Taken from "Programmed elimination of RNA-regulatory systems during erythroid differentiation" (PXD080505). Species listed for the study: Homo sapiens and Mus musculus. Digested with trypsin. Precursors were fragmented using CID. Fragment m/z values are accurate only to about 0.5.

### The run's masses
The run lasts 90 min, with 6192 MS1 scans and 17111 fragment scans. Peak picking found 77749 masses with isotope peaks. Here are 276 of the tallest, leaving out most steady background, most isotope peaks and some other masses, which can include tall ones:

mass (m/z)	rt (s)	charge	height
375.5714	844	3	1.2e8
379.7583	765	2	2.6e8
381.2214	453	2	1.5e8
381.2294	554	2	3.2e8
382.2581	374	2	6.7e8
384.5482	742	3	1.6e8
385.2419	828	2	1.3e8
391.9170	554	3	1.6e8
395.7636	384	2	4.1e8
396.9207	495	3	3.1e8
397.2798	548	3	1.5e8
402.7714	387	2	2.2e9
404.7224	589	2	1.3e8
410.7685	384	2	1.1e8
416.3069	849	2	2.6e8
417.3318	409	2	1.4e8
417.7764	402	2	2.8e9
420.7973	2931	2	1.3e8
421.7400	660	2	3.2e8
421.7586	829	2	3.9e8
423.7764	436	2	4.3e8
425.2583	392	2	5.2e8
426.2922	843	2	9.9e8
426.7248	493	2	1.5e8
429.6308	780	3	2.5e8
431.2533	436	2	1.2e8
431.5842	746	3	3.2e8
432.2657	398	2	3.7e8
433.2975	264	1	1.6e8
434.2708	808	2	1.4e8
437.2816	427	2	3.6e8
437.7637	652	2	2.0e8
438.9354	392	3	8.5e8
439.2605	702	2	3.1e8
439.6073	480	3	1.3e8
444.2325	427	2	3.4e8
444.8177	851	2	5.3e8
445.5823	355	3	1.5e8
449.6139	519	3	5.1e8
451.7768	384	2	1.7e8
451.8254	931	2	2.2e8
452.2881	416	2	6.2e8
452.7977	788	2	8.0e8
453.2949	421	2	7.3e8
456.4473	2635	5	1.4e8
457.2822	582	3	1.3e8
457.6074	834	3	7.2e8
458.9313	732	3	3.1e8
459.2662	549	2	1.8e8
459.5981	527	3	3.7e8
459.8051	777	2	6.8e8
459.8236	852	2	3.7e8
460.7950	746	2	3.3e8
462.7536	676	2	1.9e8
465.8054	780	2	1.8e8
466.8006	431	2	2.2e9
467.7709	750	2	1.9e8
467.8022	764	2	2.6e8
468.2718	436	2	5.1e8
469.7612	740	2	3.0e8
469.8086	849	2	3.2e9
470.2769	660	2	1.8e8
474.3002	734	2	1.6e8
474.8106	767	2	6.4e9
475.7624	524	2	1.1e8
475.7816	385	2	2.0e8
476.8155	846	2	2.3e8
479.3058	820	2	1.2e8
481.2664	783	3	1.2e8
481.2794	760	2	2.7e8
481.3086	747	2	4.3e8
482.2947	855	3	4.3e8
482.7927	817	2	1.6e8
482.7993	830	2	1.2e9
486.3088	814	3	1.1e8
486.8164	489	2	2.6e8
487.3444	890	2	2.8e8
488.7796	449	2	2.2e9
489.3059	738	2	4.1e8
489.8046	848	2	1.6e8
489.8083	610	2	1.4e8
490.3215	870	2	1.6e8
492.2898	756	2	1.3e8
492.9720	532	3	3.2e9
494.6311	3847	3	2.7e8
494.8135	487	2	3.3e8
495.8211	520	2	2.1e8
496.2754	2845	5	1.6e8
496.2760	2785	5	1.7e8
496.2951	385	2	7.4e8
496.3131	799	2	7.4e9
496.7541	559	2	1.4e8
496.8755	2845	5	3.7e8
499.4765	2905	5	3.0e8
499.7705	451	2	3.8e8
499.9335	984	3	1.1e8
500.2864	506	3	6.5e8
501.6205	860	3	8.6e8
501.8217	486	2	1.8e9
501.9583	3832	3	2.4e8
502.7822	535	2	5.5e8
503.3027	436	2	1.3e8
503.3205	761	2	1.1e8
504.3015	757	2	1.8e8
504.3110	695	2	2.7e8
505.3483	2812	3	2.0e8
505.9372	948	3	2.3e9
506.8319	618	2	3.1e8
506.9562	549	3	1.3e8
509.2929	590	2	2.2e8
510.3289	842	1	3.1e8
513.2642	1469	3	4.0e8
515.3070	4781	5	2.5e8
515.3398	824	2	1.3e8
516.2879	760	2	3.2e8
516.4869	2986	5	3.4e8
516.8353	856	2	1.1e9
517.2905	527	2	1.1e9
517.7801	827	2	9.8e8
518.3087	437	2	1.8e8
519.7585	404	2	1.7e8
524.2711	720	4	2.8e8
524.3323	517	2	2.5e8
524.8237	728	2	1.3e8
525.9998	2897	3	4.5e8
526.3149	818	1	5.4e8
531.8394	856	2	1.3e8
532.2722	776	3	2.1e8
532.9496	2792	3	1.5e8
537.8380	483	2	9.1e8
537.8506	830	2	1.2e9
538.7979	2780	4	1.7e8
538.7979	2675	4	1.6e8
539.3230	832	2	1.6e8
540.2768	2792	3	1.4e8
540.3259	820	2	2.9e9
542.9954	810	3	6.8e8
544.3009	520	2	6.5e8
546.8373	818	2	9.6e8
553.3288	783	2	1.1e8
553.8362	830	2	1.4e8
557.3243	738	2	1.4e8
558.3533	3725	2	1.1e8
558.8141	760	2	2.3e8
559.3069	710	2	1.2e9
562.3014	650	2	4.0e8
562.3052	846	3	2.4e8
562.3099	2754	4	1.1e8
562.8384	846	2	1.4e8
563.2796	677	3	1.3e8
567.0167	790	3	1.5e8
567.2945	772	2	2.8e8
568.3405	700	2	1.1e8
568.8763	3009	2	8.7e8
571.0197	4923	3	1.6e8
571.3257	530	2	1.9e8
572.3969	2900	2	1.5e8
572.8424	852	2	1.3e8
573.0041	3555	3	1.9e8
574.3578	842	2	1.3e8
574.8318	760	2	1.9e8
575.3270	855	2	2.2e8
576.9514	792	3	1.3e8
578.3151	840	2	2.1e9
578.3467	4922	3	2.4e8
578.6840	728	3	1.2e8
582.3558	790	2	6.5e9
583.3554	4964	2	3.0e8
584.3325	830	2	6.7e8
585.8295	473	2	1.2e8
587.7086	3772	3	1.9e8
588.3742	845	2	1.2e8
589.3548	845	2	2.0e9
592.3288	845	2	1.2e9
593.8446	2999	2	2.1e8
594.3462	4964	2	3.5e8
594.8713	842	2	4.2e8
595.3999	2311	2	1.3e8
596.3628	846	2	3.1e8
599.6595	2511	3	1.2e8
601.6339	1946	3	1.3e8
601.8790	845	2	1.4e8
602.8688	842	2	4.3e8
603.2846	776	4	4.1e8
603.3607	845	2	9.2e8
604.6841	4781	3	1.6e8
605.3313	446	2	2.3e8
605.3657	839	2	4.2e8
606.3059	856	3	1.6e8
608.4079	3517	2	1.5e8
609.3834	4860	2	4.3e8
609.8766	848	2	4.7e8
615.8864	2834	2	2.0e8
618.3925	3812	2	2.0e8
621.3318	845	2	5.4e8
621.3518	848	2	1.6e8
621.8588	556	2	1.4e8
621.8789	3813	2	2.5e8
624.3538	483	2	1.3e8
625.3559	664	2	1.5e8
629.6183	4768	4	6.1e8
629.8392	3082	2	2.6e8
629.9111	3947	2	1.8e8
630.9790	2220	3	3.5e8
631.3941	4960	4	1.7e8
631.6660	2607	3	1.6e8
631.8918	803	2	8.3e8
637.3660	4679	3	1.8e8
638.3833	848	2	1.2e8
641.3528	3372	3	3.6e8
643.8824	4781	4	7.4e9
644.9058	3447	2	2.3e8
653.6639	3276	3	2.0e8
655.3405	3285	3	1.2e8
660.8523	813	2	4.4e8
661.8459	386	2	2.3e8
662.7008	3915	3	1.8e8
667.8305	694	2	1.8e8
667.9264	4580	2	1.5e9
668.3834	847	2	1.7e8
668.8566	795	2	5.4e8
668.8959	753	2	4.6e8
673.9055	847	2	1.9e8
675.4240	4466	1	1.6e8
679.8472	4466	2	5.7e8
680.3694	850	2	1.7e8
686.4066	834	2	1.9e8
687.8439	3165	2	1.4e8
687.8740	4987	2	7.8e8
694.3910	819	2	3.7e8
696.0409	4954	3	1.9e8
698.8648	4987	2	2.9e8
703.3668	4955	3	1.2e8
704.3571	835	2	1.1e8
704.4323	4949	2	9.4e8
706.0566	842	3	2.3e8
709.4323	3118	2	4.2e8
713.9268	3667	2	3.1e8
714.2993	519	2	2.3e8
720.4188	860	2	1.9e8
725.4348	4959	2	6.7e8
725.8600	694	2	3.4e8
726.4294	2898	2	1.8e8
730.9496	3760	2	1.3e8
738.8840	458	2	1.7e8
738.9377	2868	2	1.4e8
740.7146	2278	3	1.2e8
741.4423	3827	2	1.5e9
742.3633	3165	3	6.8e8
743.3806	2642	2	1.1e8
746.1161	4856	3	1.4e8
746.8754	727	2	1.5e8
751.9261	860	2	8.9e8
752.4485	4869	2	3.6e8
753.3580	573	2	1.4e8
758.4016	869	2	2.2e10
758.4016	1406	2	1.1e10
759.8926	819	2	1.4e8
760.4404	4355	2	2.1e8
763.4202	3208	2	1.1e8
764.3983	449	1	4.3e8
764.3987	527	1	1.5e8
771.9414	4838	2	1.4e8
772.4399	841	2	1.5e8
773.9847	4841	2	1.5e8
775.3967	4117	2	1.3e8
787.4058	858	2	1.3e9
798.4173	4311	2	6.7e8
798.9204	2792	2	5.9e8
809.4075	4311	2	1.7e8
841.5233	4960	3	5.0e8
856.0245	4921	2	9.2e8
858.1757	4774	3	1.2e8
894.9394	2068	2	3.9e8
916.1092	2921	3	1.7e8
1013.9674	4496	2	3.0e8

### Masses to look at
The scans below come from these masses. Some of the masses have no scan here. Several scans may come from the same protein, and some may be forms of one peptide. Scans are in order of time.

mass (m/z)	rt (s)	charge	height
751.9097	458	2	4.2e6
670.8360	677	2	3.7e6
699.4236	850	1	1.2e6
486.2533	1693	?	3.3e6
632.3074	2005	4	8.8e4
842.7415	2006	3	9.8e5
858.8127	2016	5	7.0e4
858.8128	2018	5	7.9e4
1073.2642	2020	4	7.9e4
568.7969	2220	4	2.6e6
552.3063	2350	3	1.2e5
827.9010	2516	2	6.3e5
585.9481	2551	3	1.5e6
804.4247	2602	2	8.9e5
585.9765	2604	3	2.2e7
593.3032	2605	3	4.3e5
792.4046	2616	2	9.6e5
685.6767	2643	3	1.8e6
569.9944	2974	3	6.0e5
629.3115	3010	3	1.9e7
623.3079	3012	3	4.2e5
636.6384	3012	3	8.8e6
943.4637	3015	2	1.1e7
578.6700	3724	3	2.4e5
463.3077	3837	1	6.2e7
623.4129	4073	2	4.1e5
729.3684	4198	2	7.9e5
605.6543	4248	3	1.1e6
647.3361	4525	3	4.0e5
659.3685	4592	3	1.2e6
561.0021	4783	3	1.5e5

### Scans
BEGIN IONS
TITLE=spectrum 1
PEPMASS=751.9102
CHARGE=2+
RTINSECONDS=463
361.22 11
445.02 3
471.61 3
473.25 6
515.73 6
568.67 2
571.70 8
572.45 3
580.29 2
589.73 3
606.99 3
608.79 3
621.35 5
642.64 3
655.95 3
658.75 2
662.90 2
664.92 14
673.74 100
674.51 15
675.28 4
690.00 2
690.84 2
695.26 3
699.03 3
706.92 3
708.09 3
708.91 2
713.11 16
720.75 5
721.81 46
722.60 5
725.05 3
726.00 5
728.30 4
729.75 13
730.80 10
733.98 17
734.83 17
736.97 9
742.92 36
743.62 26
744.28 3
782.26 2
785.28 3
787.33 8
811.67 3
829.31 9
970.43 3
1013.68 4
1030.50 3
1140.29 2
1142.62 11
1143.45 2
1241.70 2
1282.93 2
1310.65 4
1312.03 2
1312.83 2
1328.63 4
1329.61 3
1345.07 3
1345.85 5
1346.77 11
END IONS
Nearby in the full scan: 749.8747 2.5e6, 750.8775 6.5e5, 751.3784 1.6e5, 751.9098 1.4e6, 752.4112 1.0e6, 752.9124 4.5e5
Identified fragments:
- 361.22: y3 +VSR
- 1030.50: y9
- 580.29: y10++ +E
- 608.79: y11++ +G
- 572.45: b4
- 829.31: b6 +TR
- 1142.62: b9 +PSE
- 1241.70: b10 +V
- 1328.63: b11 +S
- 664.92: b11++
- 1310.65: b11-H2O
- 742.92: precursor-H2O++
- 1143.45: b9 iso1
- 1329.61: b11 iso1
Ranked matches:
#1 [TMT6plex]-GGEVTRPSEVSR (99%)
From: Sorting nexin-15 (Snx15, Q91WE1)

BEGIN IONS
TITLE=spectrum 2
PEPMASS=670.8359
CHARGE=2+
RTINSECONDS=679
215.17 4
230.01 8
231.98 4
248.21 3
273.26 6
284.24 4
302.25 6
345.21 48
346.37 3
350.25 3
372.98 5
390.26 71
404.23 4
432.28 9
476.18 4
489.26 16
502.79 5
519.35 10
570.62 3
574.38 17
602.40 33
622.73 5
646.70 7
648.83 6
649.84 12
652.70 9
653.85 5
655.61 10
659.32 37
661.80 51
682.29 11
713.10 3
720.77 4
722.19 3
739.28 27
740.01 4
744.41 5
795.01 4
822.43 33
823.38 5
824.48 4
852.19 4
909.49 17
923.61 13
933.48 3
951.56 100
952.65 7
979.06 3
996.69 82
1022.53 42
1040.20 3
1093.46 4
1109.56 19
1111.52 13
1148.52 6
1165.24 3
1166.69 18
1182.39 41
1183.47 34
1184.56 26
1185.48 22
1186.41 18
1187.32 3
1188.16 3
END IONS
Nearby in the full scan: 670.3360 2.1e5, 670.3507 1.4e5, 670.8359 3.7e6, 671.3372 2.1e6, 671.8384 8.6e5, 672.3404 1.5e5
Identified fragments:
- 390.26: y4
- 519.35: y5 +E
- 682.29: y6 +Y
- 739.28: y7 +G
- 909.49: y9 +GL
- 996.69: y10 +S
- 345.21: b1 +[TMT6plex]-D
- 432.28: b2 +S
- 489.26: b3 +G
- 602.40: b4 +L
- 659.32: b5 +G
- 822.43: b6 +Y
- 951.56: b7 +E
- 1022.53: b8 +A
- 1109.56: b9 +S
- 1166.69: b10 +G
- 215.17: y2-NH3
- 302.25: y3-NH3
- 933.48: b7-H2O
- 1148.52: b10-H2O
- 404.23: a2
- 574.38: a4
- 661.80: precursor-H2O++
- 823.38: b6 iso1
- 952.65: b7 iso1
Ranked matches:
#1 [TMT6plex]-DSGLGYEASGR (99%)
From: LIM domain-containing protein 1 (Limd1, Q9QXD8)

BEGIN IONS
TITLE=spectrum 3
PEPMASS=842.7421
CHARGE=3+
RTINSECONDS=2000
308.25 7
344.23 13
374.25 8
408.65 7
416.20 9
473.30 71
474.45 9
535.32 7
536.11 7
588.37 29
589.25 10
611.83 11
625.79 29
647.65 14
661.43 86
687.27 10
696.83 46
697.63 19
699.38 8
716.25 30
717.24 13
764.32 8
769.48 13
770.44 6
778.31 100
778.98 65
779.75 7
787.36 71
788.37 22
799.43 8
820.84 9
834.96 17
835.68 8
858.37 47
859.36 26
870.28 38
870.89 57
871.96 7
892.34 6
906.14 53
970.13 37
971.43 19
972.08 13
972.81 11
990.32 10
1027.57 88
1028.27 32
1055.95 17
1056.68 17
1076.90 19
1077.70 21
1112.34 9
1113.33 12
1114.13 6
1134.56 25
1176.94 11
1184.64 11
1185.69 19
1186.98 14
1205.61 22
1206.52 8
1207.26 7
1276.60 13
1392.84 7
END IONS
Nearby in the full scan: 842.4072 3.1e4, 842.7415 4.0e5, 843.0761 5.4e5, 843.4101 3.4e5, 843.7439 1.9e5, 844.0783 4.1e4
Identified fragments:
- 374.25: y3 +AQR
- 473.30: y4 +V
- 588.37: y5 +D
- 716.25: y6 +Q
- 787.36: y7 +A
- 858.37: y8 +A
- 971.43: y9 +L
- 1134.56: y10 +M[Dioxidation]
- 1205.61: y11 +A
- 1276.60: y12 +A
- 1055.95: y19++
- 1113.33: y20++ +D
- 416.20: b2 +[TMT6plex]-AD
- 687.27: b4 +RD
- 344.23: b4++
- 408.65: b5++ +E
- 990.32: b7 +SS
- 625.79: b9++ +PY
- 661.43: b10++ +A
- 1392.84: b11 +A
- 696.83: b11++
- 778.31: b12++ +M[Dioxidation]
- 834.96: b13++ +L
- 870.89: b14++ +A
- 906.14: b15++ +A
- 970.13: b16++ +Q
- 1027.57: b17++ +D
- 1076.90: b18++ +V
- 1112.34: b19++ +A
- 1176.94: b20++ +Q
- 699.38: y6-NH3
- 799.43: b5-NH3
- 474.45: y4 iso1
- 589.25: y5 iso1
- 717.24: y6 iso1
- 788.37: y7 iso1
- 859.36: y8 iso1
- 1206.52: y11 iso1
Ranked matches:
#1 [TMT6plex]-ADRDESSPYAAM[Dioxidation]LAAQDVAQR (90%)
From: Small ribosomal subunit protein uS11 (Rps14, P62264)

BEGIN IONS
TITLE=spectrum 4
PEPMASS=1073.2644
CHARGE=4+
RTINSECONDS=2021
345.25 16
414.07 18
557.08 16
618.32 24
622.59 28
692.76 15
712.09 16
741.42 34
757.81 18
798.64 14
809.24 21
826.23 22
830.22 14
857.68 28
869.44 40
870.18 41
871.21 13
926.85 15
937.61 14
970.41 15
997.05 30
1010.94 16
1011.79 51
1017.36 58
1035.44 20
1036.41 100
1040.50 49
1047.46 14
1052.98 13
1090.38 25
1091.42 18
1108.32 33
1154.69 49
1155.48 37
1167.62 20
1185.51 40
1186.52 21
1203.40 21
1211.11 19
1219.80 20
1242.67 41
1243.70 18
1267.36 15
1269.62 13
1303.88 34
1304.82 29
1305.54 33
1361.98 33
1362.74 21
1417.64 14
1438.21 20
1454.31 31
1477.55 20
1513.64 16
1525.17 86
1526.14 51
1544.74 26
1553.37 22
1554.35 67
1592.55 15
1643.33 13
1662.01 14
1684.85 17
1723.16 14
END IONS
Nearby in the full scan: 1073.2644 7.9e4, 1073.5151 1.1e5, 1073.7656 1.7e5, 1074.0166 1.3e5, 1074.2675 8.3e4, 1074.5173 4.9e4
Identified fragments:
- 618.32: y6
- 830.22: y8 +PD
- 692.76: y13++
- 1513.64: y14 +E
- 1090.38: y20++
- 1303.88: y25++
- 1361.98: y26++ +D
- 1525.17: y29++ +PTQ
- 1553.37: y30++ +G
- 414.07: b2 +[TMT6plex]-LA
- 741.42: b6
- 869.44: b7 +Q
- 970.41: b8 +T
- 1185.51: b10 +SQ
- 1242.67: b11 +G
- 1267.36: b24++
- 1167.62: b10-H2O
- 1154.69: y21++ or b32+++
- 1269.62: y12-H2O or y37+++
- 1186.52: b10 iso1
- 1243.70: b11 iso1
Ranked matches:
#1 [TMT6plex]-LAAAQGQTSQGPTQDGGALETSPHEDEPRGDEPDVASVSR (90%)
From: Elongation factor-like GTPase 1 (Efl1, Q8C0D5)

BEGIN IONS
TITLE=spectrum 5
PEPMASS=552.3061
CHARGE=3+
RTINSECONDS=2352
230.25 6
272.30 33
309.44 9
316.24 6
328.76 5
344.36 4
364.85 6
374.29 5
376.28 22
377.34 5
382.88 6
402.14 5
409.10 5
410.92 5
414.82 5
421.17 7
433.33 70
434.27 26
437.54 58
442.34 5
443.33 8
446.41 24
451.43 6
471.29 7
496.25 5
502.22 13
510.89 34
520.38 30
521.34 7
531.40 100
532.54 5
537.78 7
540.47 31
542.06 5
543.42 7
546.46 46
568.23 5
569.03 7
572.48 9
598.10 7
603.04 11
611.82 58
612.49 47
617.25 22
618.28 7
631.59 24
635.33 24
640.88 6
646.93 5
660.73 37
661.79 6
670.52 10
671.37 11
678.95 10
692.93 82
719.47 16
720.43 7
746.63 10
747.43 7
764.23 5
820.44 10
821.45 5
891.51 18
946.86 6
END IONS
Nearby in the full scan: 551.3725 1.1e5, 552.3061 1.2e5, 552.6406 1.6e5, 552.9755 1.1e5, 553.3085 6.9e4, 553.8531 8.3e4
Identified fragments:
- 376.28: y1 +K[TMT6plex]
- 433.33: y2 +G
- 520.38: y3 +S
- 635.33: y4 +D
- 382.88: y5++ +E
- 471.29: b2 +[TMT6plex]-QL
- 572.48: b3 +T
- 719.47: b4 +F
- 820.44: b5 +T
- 410.92: b5++
- 891.51: b6 +A
- 446.41: b6++
- 510.89: b7++ +E
- 611.82: b9++ +DS
- 617.25: y4-H2O
- 437.54: b6-H2O++
- 603.04: b9-H2O++
- 631.59: b10-H2O++
- 443.33: a2
- 546.46: precursor-H2O+++
- 377.34: y1 iso1
- 434.27: y2 iso1
- 521.34: y3 iso1
- 720.43: b4 iso1
- 821.45: b5 iso1
Ranked matches:
#1 [TMT6plex]-QLTFTAEDSGK[TMT6plex] (99%)
From: Translin-associated protein X (Tsnax, Q9QZE7)

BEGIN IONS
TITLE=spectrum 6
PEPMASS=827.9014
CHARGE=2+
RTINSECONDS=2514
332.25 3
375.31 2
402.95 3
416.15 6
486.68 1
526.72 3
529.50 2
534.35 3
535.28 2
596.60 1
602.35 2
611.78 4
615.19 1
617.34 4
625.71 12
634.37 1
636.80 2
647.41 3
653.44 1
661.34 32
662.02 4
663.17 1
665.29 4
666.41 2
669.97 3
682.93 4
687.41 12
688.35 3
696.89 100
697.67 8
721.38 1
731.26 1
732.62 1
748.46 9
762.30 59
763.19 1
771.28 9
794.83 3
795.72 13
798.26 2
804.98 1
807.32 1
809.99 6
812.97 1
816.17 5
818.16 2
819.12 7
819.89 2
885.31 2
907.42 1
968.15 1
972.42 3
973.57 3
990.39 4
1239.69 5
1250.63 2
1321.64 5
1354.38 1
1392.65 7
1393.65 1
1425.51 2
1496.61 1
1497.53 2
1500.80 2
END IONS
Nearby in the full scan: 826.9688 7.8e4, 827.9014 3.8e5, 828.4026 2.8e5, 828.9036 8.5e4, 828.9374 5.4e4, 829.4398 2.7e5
Compared with scan 3, this peptide measures about 871.42 Da lighter. The peaks in common include scan 3's b2, b4, b7, b9++, b10++, b11 and b11++.
Identified fragments:
- 665.29: y6
- 1239.69: y11
- 416.15: b2 +[TMT6plex]-AD
- 687.41: b4 +RD
- 990.39: b7 +ESS
- 1250.63: b9 +PY
- 625.71: b9++
- 1321.64: b10 +A
- 661.34: b10++
- 1392.65: b11 +A
- 696.89: b11++
- 762.30: b12++ +M
- 798.26: b5-H2O
- 972.42: b7-H2O
- 819.12: precursor-H2O++
- 666.41: y6 iso1
- 688.35: b4 iso1
- 1393.65: b11 iso1
Ranked matches:
#1 [TMT6plex]-ADRDESSPYAAML (99%)
From: Small ribosomal subunit protein uS11 (Rps14, P62264)

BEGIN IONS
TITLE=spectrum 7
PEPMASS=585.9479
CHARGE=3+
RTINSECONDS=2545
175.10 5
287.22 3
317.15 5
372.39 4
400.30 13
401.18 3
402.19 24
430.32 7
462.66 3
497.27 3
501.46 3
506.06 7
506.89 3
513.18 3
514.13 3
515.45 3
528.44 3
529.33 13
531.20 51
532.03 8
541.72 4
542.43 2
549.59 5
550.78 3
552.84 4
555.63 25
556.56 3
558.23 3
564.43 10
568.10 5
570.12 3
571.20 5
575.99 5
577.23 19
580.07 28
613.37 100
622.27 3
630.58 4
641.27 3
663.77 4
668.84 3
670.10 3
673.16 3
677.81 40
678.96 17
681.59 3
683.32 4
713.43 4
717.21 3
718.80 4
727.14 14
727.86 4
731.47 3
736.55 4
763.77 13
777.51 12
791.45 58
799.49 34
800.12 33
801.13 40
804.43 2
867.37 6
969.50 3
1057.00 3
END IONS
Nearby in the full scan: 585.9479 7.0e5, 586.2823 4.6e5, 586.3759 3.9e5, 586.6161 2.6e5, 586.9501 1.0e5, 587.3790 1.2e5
Identified fragments: -
Ranked matches: no confident match

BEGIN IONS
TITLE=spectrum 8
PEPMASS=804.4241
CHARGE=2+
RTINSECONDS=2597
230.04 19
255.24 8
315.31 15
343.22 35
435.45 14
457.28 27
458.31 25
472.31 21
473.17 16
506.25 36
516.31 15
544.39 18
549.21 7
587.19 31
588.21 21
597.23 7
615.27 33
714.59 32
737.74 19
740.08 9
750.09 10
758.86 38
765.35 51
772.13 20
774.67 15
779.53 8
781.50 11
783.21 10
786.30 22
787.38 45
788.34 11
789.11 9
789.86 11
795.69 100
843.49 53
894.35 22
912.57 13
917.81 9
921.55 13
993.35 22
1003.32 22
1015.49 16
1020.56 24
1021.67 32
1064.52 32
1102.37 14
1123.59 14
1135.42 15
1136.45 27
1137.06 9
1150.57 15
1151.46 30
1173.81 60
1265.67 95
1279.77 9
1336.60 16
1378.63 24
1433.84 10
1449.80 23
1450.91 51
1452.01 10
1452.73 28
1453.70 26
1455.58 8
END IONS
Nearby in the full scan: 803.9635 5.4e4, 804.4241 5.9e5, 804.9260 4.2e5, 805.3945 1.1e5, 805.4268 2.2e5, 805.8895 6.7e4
Identified fragments:
- 435.45: y3 +YPR
- 506.25: y4 +A
- 765.35: y6 +C[Carbamidomethyl]V
- 894.35: y7 +E
- 993.35: y8 +V
- 1064.52: y9 +A
- 1151.46: y10 +S
- 1265.67: y11 +N
- 343.22: b1 +[TMT6plex]-L
- 457.28: b2 +N
- 544.39: b3 +S
- 615.27: b4 +A
- 714.59: b5 +V
- 843.49: b6 +E
- 1003.32: b7 +C[Carbamidomethyl]
- 1102.37: b8 +V
- 1173.81: b9 +A
- 1336.60: b10 +Y
- 1433.84: b11 +P
- 597.23: b4-H2O
- 315.31: a1
- 516.31: a3
- 795.69: precursor-H2O++
Ranked matches:
#1 [TMT6plex]-LNSAVEC[Carbamidomethyl]VAYPR (99%)
From: Adenylyltransferase and sulfurtransferase MOCS3 (Mocs3, A2BDX3)

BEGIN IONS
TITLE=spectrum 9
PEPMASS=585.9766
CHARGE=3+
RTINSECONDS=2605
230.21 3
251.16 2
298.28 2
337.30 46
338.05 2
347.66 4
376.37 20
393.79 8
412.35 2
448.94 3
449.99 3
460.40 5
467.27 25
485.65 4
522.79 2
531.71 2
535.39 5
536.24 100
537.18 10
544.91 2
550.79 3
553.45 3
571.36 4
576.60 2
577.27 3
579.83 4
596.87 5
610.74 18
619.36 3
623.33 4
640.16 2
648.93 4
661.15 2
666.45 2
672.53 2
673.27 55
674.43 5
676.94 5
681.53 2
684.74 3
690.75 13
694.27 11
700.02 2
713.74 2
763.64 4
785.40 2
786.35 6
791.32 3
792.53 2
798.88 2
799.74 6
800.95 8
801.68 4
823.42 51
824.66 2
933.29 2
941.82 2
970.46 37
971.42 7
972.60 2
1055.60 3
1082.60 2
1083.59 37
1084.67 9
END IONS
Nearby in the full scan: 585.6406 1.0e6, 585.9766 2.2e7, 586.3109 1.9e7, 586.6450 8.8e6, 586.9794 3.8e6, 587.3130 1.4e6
Identified fragments:
- 376.37: y1 +K[TMT6plex]
- 536.24: y2 +C[Carbamidomethyl]
- 673.27: y3 +H
- 337.30: y3++
- 786.35: y4 +L
- 393.79: y4++
- 467.27: y5++ +F
- 531.71: y6++ +E
- 648.93: y8++ +YA
- 460.40: b2 +[TMT6plex]-TE
- 623.33: b3 +Y
- 694.27: b4 +A
- 823.42: b5 +E
- 412.35: b5++
- 970.46: b6 +F
- 1083.59: b7 +L
- 610.74: b8++ +H
- 690.75: b9++ +C[Carbamidomethyl]
- 537.18: y2 iso1
- 674.43: y3 iso1
- 971.42: b6 iso1
- 1084.67: b7 iso1
Ranked matches:
#1 [TMT6plex]-TEYAEFLHC[Carbamidomethyl]K[TMT6plex] (99%)
From: Dynamin-2 (Dnm2, P39054) (or a close relative)

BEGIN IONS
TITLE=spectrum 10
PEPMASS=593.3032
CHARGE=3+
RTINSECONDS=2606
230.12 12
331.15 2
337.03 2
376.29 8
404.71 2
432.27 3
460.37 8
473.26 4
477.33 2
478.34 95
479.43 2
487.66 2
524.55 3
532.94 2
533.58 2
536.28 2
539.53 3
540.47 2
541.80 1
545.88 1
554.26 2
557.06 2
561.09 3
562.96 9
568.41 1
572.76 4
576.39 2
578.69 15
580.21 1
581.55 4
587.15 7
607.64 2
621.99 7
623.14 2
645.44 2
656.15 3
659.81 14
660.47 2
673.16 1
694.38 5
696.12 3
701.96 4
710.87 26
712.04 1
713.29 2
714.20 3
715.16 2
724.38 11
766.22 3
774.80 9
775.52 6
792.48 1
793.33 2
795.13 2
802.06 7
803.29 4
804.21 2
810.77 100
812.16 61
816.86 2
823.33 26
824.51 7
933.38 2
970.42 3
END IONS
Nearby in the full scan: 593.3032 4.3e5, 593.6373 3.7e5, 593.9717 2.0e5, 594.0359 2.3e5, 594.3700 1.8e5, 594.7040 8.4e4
Identified fragments: -
Ranked matches: unknown

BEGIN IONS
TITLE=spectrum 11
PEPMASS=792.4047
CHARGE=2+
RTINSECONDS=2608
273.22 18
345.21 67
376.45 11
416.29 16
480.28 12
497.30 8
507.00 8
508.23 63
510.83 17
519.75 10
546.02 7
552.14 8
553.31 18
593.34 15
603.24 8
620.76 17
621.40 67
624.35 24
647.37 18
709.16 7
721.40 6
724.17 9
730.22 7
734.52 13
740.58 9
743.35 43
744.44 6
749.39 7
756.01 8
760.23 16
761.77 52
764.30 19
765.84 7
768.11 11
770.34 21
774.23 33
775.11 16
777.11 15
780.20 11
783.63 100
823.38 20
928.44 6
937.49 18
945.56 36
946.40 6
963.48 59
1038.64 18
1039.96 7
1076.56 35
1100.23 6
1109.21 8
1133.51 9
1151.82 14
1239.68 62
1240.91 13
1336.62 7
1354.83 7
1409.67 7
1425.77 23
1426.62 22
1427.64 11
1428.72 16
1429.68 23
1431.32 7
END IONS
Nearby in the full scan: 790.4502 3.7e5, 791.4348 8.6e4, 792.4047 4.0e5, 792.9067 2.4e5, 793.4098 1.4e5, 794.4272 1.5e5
Identified fragments: -
Ranked matches: unidentified

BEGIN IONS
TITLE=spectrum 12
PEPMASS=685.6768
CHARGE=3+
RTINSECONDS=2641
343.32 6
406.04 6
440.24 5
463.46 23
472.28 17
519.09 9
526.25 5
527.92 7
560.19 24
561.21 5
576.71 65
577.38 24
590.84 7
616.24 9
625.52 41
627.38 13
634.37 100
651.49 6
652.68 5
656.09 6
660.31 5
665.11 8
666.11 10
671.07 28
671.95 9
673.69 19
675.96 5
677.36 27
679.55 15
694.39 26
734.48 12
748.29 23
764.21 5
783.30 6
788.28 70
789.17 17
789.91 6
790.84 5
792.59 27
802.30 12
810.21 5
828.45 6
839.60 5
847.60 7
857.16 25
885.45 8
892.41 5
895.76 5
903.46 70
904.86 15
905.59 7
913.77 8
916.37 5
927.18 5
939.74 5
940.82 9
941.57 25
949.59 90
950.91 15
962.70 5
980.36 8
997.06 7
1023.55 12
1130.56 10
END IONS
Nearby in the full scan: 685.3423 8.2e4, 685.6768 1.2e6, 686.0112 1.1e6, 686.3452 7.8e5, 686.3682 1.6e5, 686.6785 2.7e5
Identified fragments: -
Ranked matches: none found

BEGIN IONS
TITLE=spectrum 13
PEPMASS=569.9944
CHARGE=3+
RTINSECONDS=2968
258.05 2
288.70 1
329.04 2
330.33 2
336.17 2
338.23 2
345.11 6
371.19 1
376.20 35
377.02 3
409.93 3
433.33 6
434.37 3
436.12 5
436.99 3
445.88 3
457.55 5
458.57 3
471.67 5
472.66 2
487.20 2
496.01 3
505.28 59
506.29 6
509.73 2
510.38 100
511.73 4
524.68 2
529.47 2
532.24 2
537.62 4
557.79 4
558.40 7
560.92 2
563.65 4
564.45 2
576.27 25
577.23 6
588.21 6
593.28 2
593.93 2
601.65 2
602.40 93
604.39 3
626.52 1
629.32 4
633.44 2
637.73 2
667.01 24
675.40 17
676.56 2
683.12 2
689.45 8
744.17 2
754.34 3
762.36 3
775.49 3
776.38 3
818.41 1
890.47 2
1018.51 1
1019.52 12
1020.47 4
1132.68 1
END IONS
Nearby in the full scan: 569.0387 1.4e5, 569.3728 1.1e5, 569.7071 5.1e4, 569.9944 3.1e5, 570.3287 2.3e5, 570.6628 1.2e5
Identified fragments:
- 376.20: y1 +K[TMT6plex]
- 505.28: y2 +E
- 576.27: y3 +A
- 689.45: y4 +I
- 409.93: y5++ +E
- 604.39: b3 +[TMT6plex]-VQF
- 675.40: b4 +A
- 762.36: b5 +S
- 890.47: b6 +Q
- 445.88: b6++
- 1019.52: b7 +E
- 510.38: b7++
- 602.40: b9++ +IA
- 667.01: b10++ +E
- 557.79: b8-H2O++
- 377.02: y1 iso1
- 506.29: y2 iso1
- 577.23: y3 iso1
- 676.56: b4 iso1
- 1020.47: b7 iso1
Ranked matches:
#1 [TMT6plex]-VQFASQEIAEK[TMT6plex] (65%)
#2 [TMT6plex]-VQFASQELAEK[TMT6plex] (30%)
These differ only by I and L, which have the same mass.
From: Heterogeneous nuclear ribonucleoprotein H (Hnrnph1, O35737) (or a close relative)

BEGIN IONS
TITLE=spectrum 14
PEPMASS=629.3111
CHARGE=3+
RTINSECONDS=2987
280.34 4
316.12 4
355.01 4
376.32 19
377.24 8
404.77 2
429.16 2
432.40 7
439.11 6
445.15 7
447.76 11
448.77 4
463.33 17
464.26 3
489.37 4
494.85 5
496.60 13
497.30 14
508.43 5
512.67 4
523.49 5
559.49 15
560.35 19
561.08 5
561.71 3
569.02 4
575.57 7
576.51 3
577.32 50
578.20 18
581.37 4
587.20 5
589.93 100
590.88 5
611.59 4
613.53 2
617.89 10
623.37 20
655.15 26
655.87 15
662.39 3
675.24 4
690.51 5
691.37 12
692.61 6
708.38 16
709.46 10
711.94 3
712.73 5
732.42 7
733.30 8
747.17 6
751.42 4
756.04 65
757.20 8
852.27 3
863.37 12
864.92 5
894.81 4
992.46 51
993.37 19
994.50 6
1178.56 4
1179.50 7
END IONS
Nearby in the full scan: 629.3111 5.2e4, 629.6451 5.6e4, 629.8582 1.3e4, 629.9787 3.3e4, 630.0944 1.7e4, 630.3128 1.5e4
Identified fragments:
- 376.32: y1 +K[TMT6plex]
- 463.33: y2 +S
- 577.32: y3 +N
- 708.38: y4 +M
- 447.76: y5++ +W
- 613.53: y8++ +AME
- 732.42: b5
- 863.37: b6 +M
- 432.40: b6++
- 992.46: b7 +E
- 496.60: b7++
- 1178.56: b8 +W
- 589.93: b8++
- 655.15: b9++ +M
- 756.04: b11++ +NS
- 560.35: y3-NH3
- 691.37: y4-NH3
- 623.37: precursor-H2O+++
- 464.26: y2 iso1
- 578.20: y3 iso1
- 993.37: b7 iso1
Ranked matches:
#1 [TMT6plex]-STNEAMEWMNSK[TMT6plex] (99%)
From: Heat shock 70 kDa protein 4 (Hspa4, Q61316)

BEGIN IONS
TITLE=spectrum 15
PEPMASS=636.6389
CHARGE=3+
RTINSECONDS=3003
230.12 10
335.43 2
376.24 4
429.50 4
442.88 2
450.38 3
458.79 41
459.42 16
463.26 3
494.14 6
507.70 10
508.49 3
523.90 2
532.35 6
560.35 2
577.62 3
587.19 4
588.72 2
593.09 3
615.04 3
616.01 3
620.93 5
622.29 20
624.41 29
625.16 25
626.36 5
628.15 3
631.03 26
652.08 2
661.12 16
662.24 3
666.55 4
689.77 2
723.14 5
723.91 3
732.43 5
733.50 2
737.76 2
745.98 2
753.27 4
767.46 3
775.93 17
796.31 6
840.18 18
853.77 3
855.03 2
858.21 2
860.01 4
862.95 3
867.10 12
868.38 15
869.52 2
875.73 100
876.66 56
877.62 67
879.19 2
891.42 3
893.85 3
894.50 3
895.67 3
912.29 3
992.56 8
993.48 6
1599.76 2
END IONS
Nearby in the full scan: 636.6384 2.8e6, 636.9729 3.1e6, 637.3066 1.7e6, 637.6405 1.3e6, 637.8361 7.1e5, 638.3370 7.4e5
Relative to scan 14, the neutral mass is about 21.98 Da heavier. Recurring here: scan 14's b5, y1 and y2. Shifted by that mass, divided by the ion's charge: scan 14's b7++ to 507.70, b9++ to 666.55, y8++ to 624.41.
Identified fragments:
- 376.24: y1 +K[TMT6plex]
- 463.26: y2 +S
- 894.50: y5 +WMN
- 624.41: y8++ +AME[Cation:Na]
- 796.31: y11++ +TNE
- 532.35: b3 +[TMT6plex]-STN
- 661.12: b4 +E
- 732.43: b5 +A
- 507.70: b7++ +ME[Cation:Na]
- 666.55: b9++ +WM
- 560.35: y3-NH3
- 877.62: y5-NH3
- 631.03: precursor-H2O+++
- 662.24: b4 iso1
- 733.50: b5 iso1
Ranked matches:
#1 [TMT6plex]-STNEAMEWMNSK[TMT6plex] and a sodium ion in place of a proton (+21.982 Da), position not fixed by the fragments (90%)
From: Heat shock 70 kDa protein 4 (Hspa4, Q61316)

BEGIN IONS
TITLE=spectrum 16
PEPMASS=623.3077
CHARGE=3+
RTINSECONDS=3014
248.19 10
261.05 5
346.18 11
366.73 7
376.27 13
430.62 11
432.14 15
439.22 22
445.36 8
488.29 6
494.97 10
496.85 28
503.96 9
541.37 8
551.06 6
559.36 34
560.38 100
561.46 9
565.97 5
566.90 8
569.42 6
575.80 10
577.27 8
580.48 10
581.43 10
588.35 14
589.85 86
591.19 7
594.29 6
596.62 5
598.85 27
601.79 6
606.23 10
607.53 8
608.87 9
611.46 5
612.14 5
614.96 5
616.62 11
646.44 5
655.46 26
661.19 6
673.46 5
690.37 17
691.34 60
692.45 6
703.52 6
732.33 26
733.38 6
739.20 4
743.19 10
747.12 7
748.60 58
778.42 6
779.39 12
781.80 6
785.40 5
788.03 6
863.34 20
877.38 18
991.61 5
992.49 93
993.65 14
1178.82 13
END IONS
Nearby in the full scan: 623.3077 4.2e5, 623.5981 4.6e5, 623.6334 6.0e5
Against scan 14, this peptide measures about 18.01 Da lighter. Recurring here: that scan's b5, b6, b6++, b7, b7++, b8++, b9++ and y1. Moved by the same mass: that scan's y2 to 445.36, y3 to 559.36, y4 to 690.37.
Identified fragments:
- 376.27: y1 +K[TMT6plex]
- 445.36: y2 +S[Dehydrated]
- 559.36: y3 +N
- 690.37: y4 +M
- 661.19: b4
- 732.33: b5 +A
- 863.34: b6 +M
- 432.14: b6++
- 992.49: b7 +E
- 496.85: b7++
- 589.85: b8++ +W
- 655.46: b9++ +M
- 541.37: y3-H2O
- 646.44: b9-H2O++
- 733.38: b5 iso1
- 993.65: b7 iso1
Ranked matches:
#1 [TMT6plex]-STNEAMEWMNS[Dehydrated]K[TMT6plex] (85%)
From: Heat shock 70 kDa protein 4 (Hspa4, Q61316)

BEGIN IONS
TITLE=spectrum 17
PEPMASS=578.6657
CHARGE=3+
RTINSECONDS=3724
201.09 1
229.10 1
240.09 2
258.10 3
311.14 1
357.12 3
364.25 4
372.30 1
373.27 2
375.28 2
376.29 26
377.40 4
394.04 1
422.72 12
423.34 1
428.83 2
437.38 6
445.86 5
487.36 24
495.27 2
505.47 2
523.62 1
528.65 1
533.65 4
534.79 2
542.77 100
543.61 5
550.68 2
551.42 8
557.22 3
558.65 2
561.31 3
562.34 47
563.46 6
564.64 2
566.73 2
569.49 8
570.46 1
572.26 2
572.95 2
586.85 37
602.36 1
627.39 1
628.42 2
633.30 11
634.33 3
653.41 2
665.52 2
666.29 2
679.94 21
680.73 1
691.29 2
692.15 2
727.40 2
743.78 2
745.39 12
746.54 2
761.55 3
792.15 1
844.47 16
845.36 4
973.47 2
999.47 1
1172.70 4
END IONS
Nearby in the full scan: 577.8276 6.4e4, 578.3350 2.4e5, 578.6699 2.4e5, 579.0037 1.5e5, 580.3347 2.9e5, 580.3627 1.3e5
Identified fragments:
- 376.29: y1 +K[TMT6plex]
- 562.34: y2 +W
- 633.30: y3 +A
- 761.55: y4 +Q
- 445.86: y5++ +E
- 745.39: b5
- 844.47: b6 +V
- 422.72: b6++
- 973.47: b7 +E
- 487.36: b7++
- 551.42: b8++ +Q
- 1172.70: b9 +A
- 586.85: b9++
- 628.42: b4-H2O
- 727.40: b5-H2O
- 364.25: b5-H2O++
- 542.77: b8-H2O++
- 377.40: y1 iso1
- 563.46: y2 iso1
- 634.33: y3 iso1
- 746.54: b5 iso1
- 845.36: b6 iso1
Ranked matches:
#1 [TMT6plex]-EVTSVVEQAWK[TMT6plex] (99%)
From: Sacsin (Sacs, Q9JLC8)

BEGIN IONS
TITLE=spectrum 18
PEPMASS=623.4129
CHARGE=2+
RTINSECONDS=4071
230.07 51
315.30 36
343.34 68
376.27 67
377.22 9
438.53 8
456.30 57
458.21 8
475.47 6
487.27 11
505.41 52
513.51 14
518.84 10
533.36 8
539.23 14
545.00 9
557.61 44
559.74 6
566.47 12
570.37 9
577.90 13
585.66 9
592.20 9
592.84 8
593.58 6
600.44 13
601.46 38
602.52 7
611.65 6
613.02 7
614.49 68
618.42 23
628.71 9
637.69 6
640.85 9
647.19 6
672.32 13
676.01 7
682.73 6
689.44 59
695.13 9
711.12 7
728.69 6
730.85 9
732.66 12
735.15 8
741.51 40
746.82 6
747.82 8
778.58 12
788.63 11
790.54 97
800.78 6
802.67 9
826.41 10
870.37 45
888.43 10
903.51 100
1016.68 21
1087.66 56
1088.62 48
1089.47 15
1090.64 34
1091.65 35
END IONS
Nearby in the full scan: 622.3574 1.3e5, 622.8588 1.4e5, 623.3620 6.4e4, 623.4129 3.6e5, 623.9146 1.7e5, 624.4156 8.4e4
Identified fragments:
- 376.27: y1 +K[TMT6plex]
- 505.41: y2 +E
- 618.42: y3 +L
- 689.44: y4 +A
- 790.54: y5 +T
- 903.51: y6 +L
- 343.34: b1 +[TMT6plex]-L
- 456.30: b2 +L
- 557.61: b3 +T
- 741.51: b5 +AL
- 870.37: b6 +E
- 487.27: y2-H2O
- 672.32: y4-NH3
- 438.53: b2-H2O
- 539.23: b3-H2O
- 315.30: a1
- 600.44: y3-H2O or a4
- 614.49: precursor-H2O++
- 377.22: y1 iso1
Ranked matches:
#1 [TMT6plex]-LLTALEK[TMT6plex] (95%)
From: Antiviral innate immune response effector IFIT1 (Ifit1, Q64282) (or a close relative)

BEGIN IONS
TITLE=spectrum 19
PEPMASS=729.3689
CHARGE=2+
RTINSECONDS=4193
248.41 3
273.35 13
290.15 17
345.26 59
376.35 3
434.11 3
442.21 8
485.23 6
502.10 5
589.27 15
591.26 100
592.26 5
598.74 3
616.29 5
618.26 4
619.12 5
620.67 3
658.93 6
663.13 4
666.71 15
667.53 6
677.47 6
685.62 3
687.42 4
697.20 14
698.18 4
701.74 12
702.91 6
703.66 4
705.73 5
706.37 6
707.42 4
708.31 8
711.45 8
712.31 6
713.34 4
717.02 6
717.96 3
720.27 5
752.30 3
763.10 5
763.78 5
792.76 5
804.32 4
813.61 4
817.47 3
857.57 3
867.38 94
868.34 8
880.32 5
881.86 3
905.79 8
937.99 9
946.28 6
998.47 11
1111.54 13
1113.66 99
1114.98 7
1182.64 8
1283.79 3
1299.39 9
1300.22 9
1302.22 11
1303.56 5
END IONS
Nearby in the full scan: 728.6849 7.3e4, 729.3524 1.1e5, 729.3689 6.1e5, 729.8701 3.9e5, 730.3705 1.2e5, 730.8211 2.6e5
Identified fragments:
- 591.26: y5
- 706.37: y6 +D
- 1113.66: y9 +PFY
- 345.26: b1 +[TMT6plex]-D
- 442.21: b2 +P
- 589.27: b3 +F
- 752.30: b4 +Y
- 867.38: b5 +D
- 998.47: b6 +M
- 1111.54: b7 +L
- 1182.64: b8 +A
- 592.26: y5 iso1
- 707.42: y6 iso1
- 868.34: b5 iso1
Ranked matches:
#1 [TMT6plex]-DPFYDMLATR (99%)
From: Cytohesin-3 (Cyth3, O08967)

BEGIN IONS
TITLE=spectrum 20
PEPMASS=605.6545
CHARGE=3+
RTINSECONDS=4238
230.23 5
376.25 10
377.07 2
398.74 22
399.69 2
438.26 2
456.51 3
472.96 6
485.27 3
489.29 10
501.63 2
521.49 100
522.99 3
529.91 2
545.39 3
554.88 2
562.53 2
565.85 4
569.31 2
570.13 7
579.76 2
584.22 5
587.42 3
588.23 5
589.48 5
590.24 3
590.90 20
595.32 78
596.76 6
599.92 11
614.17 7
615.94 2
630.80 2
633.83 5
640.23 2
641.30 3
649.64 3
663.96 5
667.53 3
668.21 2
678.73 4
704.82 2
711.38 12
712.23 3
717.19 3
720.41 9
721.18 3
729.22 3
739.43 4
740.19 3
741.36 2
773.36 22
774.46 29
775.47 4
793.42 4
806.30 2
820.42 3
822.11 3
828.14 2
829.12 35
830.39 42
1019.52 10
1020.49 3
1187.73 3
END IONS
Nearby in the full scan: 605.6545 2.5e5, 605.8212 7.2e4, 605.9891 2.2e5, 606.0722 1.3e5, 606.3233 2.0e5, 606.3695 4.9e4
Identified fragments:
- 376.25: y1 +K[TMT6plex]
- 489.29: y2 +L
- 774.46: y4 +WV
- 545.39: b3 +[TMT6plex]-SNN
- 773.36: b5 +VE
- 614.17: b8++ +MD[Cation:Na]W
- 720.41: b10++ +VL
- 711.38: b10-H2O++
- 521.49: b7++ or y6++
- 599.92: precursor-H2O+++
- 377.07: y1 iso1
- 775.47: y4 iso1
Ranked matches:
#1 [TMT6plex]-SNNVEMDWVLK[TMT6plex] plus a sodium ion in place of a proton (+21.982 Da), site not determined (90%)
From: Heterogeneous nuclear ribonucleoprotein H (Hnrnph1, O35737)

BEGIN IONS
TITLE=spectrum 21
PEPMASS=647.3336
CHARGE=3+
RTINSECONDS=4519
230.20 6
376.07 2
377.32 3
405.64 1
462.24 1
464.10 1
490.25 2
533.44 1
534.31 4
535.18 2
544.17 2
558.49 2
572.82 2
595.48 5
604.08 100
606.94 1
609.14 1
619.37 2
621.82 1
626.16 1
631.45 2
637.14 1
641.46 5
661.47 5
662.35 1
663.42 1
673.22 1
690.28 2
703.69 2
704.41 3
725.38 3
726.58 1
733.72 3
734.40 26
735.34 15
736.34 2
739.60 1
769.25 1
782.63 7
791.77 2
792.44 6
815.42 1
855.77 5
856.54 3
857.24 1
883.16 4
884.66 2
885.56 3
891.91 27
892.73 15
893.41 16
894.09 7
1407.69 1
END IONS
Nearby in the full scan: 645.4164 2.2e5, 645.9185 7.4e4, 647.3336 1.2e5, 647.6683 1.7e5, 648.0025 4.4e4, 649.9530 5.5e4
Identified fragments:
- 534.31: y3 +ASK[TMT6plex]
- 604.08: y8++
- 661.47: y9++ +D
- 782.63: y11++ +IE
- 377.32: b1 +[TMT6plex]-F
- 619.37: b3 +IE
- 734.40: b4 +D
- 703.69: b9++
- 641.46: precursor-H2O+++
- 735.34: b4 iso1
Ranked matches:
#1 [TMT6plex]-FIEDLNMYEASK[TMT6plex] plus a sodium ion in place of a proton (+21.982 Da), site not determined (90%)
From: LIM domain-containing protein 1 (Limd1, Q9QXD8)

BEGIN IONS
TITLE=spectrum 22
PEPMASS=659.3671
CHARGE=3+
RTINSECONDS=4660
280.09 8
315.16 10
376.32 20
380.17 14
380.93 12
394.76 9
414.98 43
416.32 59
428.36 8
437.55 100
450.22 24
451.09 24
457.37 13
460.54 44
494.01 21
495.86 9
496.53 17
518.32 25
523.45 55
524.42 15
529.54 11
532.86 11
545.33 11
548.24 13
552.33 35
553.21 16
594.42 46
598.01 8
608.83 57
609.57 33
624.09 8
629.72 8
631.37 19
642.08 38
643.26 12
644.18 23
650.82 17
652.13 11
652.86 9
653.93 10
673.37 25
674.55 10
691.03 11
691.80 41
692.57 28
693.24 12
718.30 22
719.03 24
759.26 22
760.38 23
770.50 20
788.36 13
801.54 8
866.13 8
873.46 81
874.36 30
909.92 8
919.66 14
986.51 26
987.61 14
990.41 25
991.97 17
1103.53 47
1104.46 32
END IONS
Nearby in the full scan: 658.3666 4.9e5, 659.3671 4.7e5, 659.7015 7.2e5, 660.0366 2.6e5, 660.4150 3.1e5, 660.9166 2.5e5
Identified fragments:
- 376.32: y1 +K[TMT6plex]
- 523.45: y2 +F
- 594.42: y3 +A
- 760.38: y5 +S[Dehydrated]P
- 873.46: y6 +L
- 437.55: y6++
- 986.51: y7 +I
- 494.01: y7++
- 529.54: y8++ +A
- 609.57: y9++ +C[Carbamidomethyl]
- 518.32: b3 +[TMT6plex]-GC[Carbamidomethyl]A
- 631.37: b4 +L
- 759.26: b5 +Q
- 990.41: b7 +C[Carbamidomethyl]A
- 495.86: b7++
- 1103.53: b8 +I
- 552.33: b8++
- 608.83: b9++ +L
- 691.80: b11++ +S[Dehydrated]P
- 673.37: y10++ or y4-H2O
- 524.42: y2 iso1
- 874.36: y6 iso1
- 987.61: y7 iso1
- 1104.46: b8 iso1
Ranked matches:
#1 [TMT6plex]-GC[Carbamidomethyl]ALQC[Carbamidomethyl]AILS[Dehydrated]PAFK[TMT6plex] (90%)
From: Heat shock 70 kDa protein 4 (Hspa4, Q61316) (or a close relative)

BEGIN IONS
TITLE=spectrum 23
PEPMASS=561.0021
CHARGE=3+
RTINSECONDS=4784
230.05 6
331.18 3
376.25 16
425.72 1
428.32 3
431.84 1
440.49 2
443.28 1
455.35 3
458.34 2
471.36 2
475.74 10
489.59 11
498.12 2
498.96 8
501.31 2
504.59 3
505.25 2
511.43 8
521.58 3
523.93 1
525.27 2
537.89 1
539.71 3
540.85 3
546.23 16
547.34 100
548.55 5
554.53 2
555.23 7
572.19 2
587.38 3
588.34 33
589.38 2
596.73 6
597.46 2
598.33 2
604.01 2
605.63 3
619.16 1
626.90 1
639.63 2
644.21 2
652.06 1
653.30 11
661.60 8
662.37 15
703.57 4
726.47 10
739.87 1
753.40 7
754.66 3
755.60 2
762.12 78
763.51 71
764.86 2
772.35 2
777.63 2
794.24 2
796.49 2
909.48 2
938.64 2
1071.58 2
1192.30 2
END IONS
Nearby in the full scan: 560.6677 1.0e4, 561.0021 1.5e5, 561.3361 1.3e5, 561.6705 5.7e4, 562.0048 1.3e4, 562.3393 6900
Identified fragments:
- 376.25: y1 +K[TMT6plex]
- 489.59: y2 +I
- 588.34: y3 +V
- 455.35: y6++ +LAD[Cation:Na]
- 662.37: y10++
- 547.34: b8++
- 596.73: b9++ +V
- 653.30: b10++ +I
- 546.23: y8-H2O++
- 331.18: a1
- 589.38: y3 iso1
Ranked matches:
#1 [TMT6plex]-EVNTVLADVIK[TMT6plex] plus a sodium ion in place of a proton (+21.982 Da), site not determined (90%)
From: VPS35 endosomal protein-sorting factor-like (Vps35l, Q8BWQ6)

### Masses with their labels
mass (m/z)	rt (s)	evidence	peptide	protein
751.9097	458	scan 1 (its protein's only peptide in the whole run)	[TMT6plex]-GGEVTRPSEVSR	Snx15 (rests on one peptide)
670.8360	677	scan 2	[TMT6plex]-DSGLGYEASGR	Limd1
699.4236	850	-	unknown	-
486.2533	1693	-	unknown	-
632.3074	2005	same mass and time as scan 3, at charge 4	[TMT6plex]-ADRDESSPYAAM[Dioxidation]LAAQDVAQR	Rps14
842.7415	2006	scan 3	[TMT6plex]-ADRDESSPYAAM[Dioxidation]LAAQDVAQR	Rps14
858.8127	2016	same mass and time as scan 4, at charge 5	[TMT6plex]-LAAAQGQTSQGPTQDGGALETSPHEDEPRGDEPDVASVSR	Efl1
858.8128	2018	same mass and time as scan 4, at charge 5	[TMT6plex]-LAAAQGQTSQGPTQDGGALETSPHEDEPRGDEPDVASVSR	Efl1
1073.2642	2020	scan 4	[TMT6plex]-LAAAQGQTSQGPTQDGGALETSPHEDEPRGDEPDVASVSR	Efl1
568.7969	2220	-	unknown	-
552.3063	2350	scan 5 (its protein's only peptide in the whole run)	[TMT6plex]-QLTFTAEDSGK[TMT6plex]	Tsnax (rests on one peptide)
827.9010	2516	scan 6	[TMT6plex]-ADRDESSPYAAML	Rps14
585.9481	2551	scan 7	unknown	-
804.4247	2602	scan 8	[TMT6plex]-LNSAVEC[Carbamidomethyl]VAYPR	Mocs3
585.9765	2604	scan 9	[TMT6plex]-TEYAEFLHC[Carbamidomethyl]K[TMT6plex]	Dnm2 (or a close relative)
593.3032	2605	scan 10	unknown	-
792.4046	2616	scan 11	unknown	-
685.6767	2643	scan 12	unknown	-
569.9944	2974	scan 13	[TMT6plex]-VQFASQEIAEK[TMT6plex] (I or L uncertain)	Hnrnph1 (or a close relative)
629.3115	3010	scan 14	[TMT6plex]-STNEAMEWMNSK[TMT6plex]	Hspa4
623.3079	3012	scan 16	[TMT6plex]-STNEAMEWMNS[Dehydrated]K[TMT6plex]	Hspa4
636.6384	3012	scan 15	[TMT6plex]-STNEAMEWMNSK[TMT6plex] plus a sodium ion in place of a proton (+21.982 Da), site not determined	Hspa4
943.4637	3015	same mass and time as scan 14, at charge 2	[TMT6plex]-STNEAMEWMNSK[TMT6plex]	Hspa4
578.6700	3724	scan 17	[TMT6plex]-EVTSVVEQAWK[TMT6plex]	Sacs
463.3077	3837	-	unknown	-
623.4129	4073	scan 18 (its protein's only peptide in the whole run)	[TMT6plex]-LLTALEK[TMT6plex]	Ifit1 (or a close relative) (rests on one peptide)
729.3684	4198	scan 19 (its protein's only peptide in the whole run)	[TMT6plex]-DPFYDMLATR	Cyth3 (rests on one peptide)
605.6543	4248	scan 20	[TMT6plex]-SNNVEMDWVLK[TMT6plex] plus a sodium ion in place of a proton (+21.982 Da), site not determined	Hnrnph1
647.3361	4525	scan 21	[TMT6plex]-FIEDLNMYEASK[TMT6plex] + a sodium ion in place of a proton (+21.982 Da) (site open)	Limd1
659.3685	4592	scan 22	[TMT6plex]-GC[Carbamidomethyl]ALQC[Carbamidomethyl]AILS[Dehydrated]PAFK[TMT6plex]	Hspa4 (or a close relative)
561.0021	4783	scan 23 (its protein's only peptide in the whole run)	[TMT6plex]-EVNTVLADVIK[TMT6plex] + a sodium ion in place of a proton (+21.982 Da) (site open)	Vps35l (rests on one peptide)

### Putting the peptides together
- Scans 2 and 21: 2 peptides of LIM domain-containing protein 1 (Limd1, Q9QXD8). These scans cover residues 14-25 and 307-317 of its 668 residues.
- Scans 3 and 6: 2 peptides of Small ribosomal subunit protein uS11 (Rps14, P62264). These scans cover residues 64-84 of its 151 residues.
- Scans 13 and 20: 2 peptides of Heterogeneous nuclear ribonucleoprotein H (Hnrnph1, O35737). These scans cover residues 88-98 and 157-167 of its 449 residues. 1 of the peptides could also come from a close relative.
- Scans 14, 15, 16 and 22: 2 peptides of Heat shock 70 kDa protein 4 (Hspa4, Q61316). These scans cover residues 375-388 and 738-749 of its 841 residues. 1 of the peptides could also come from a close relative.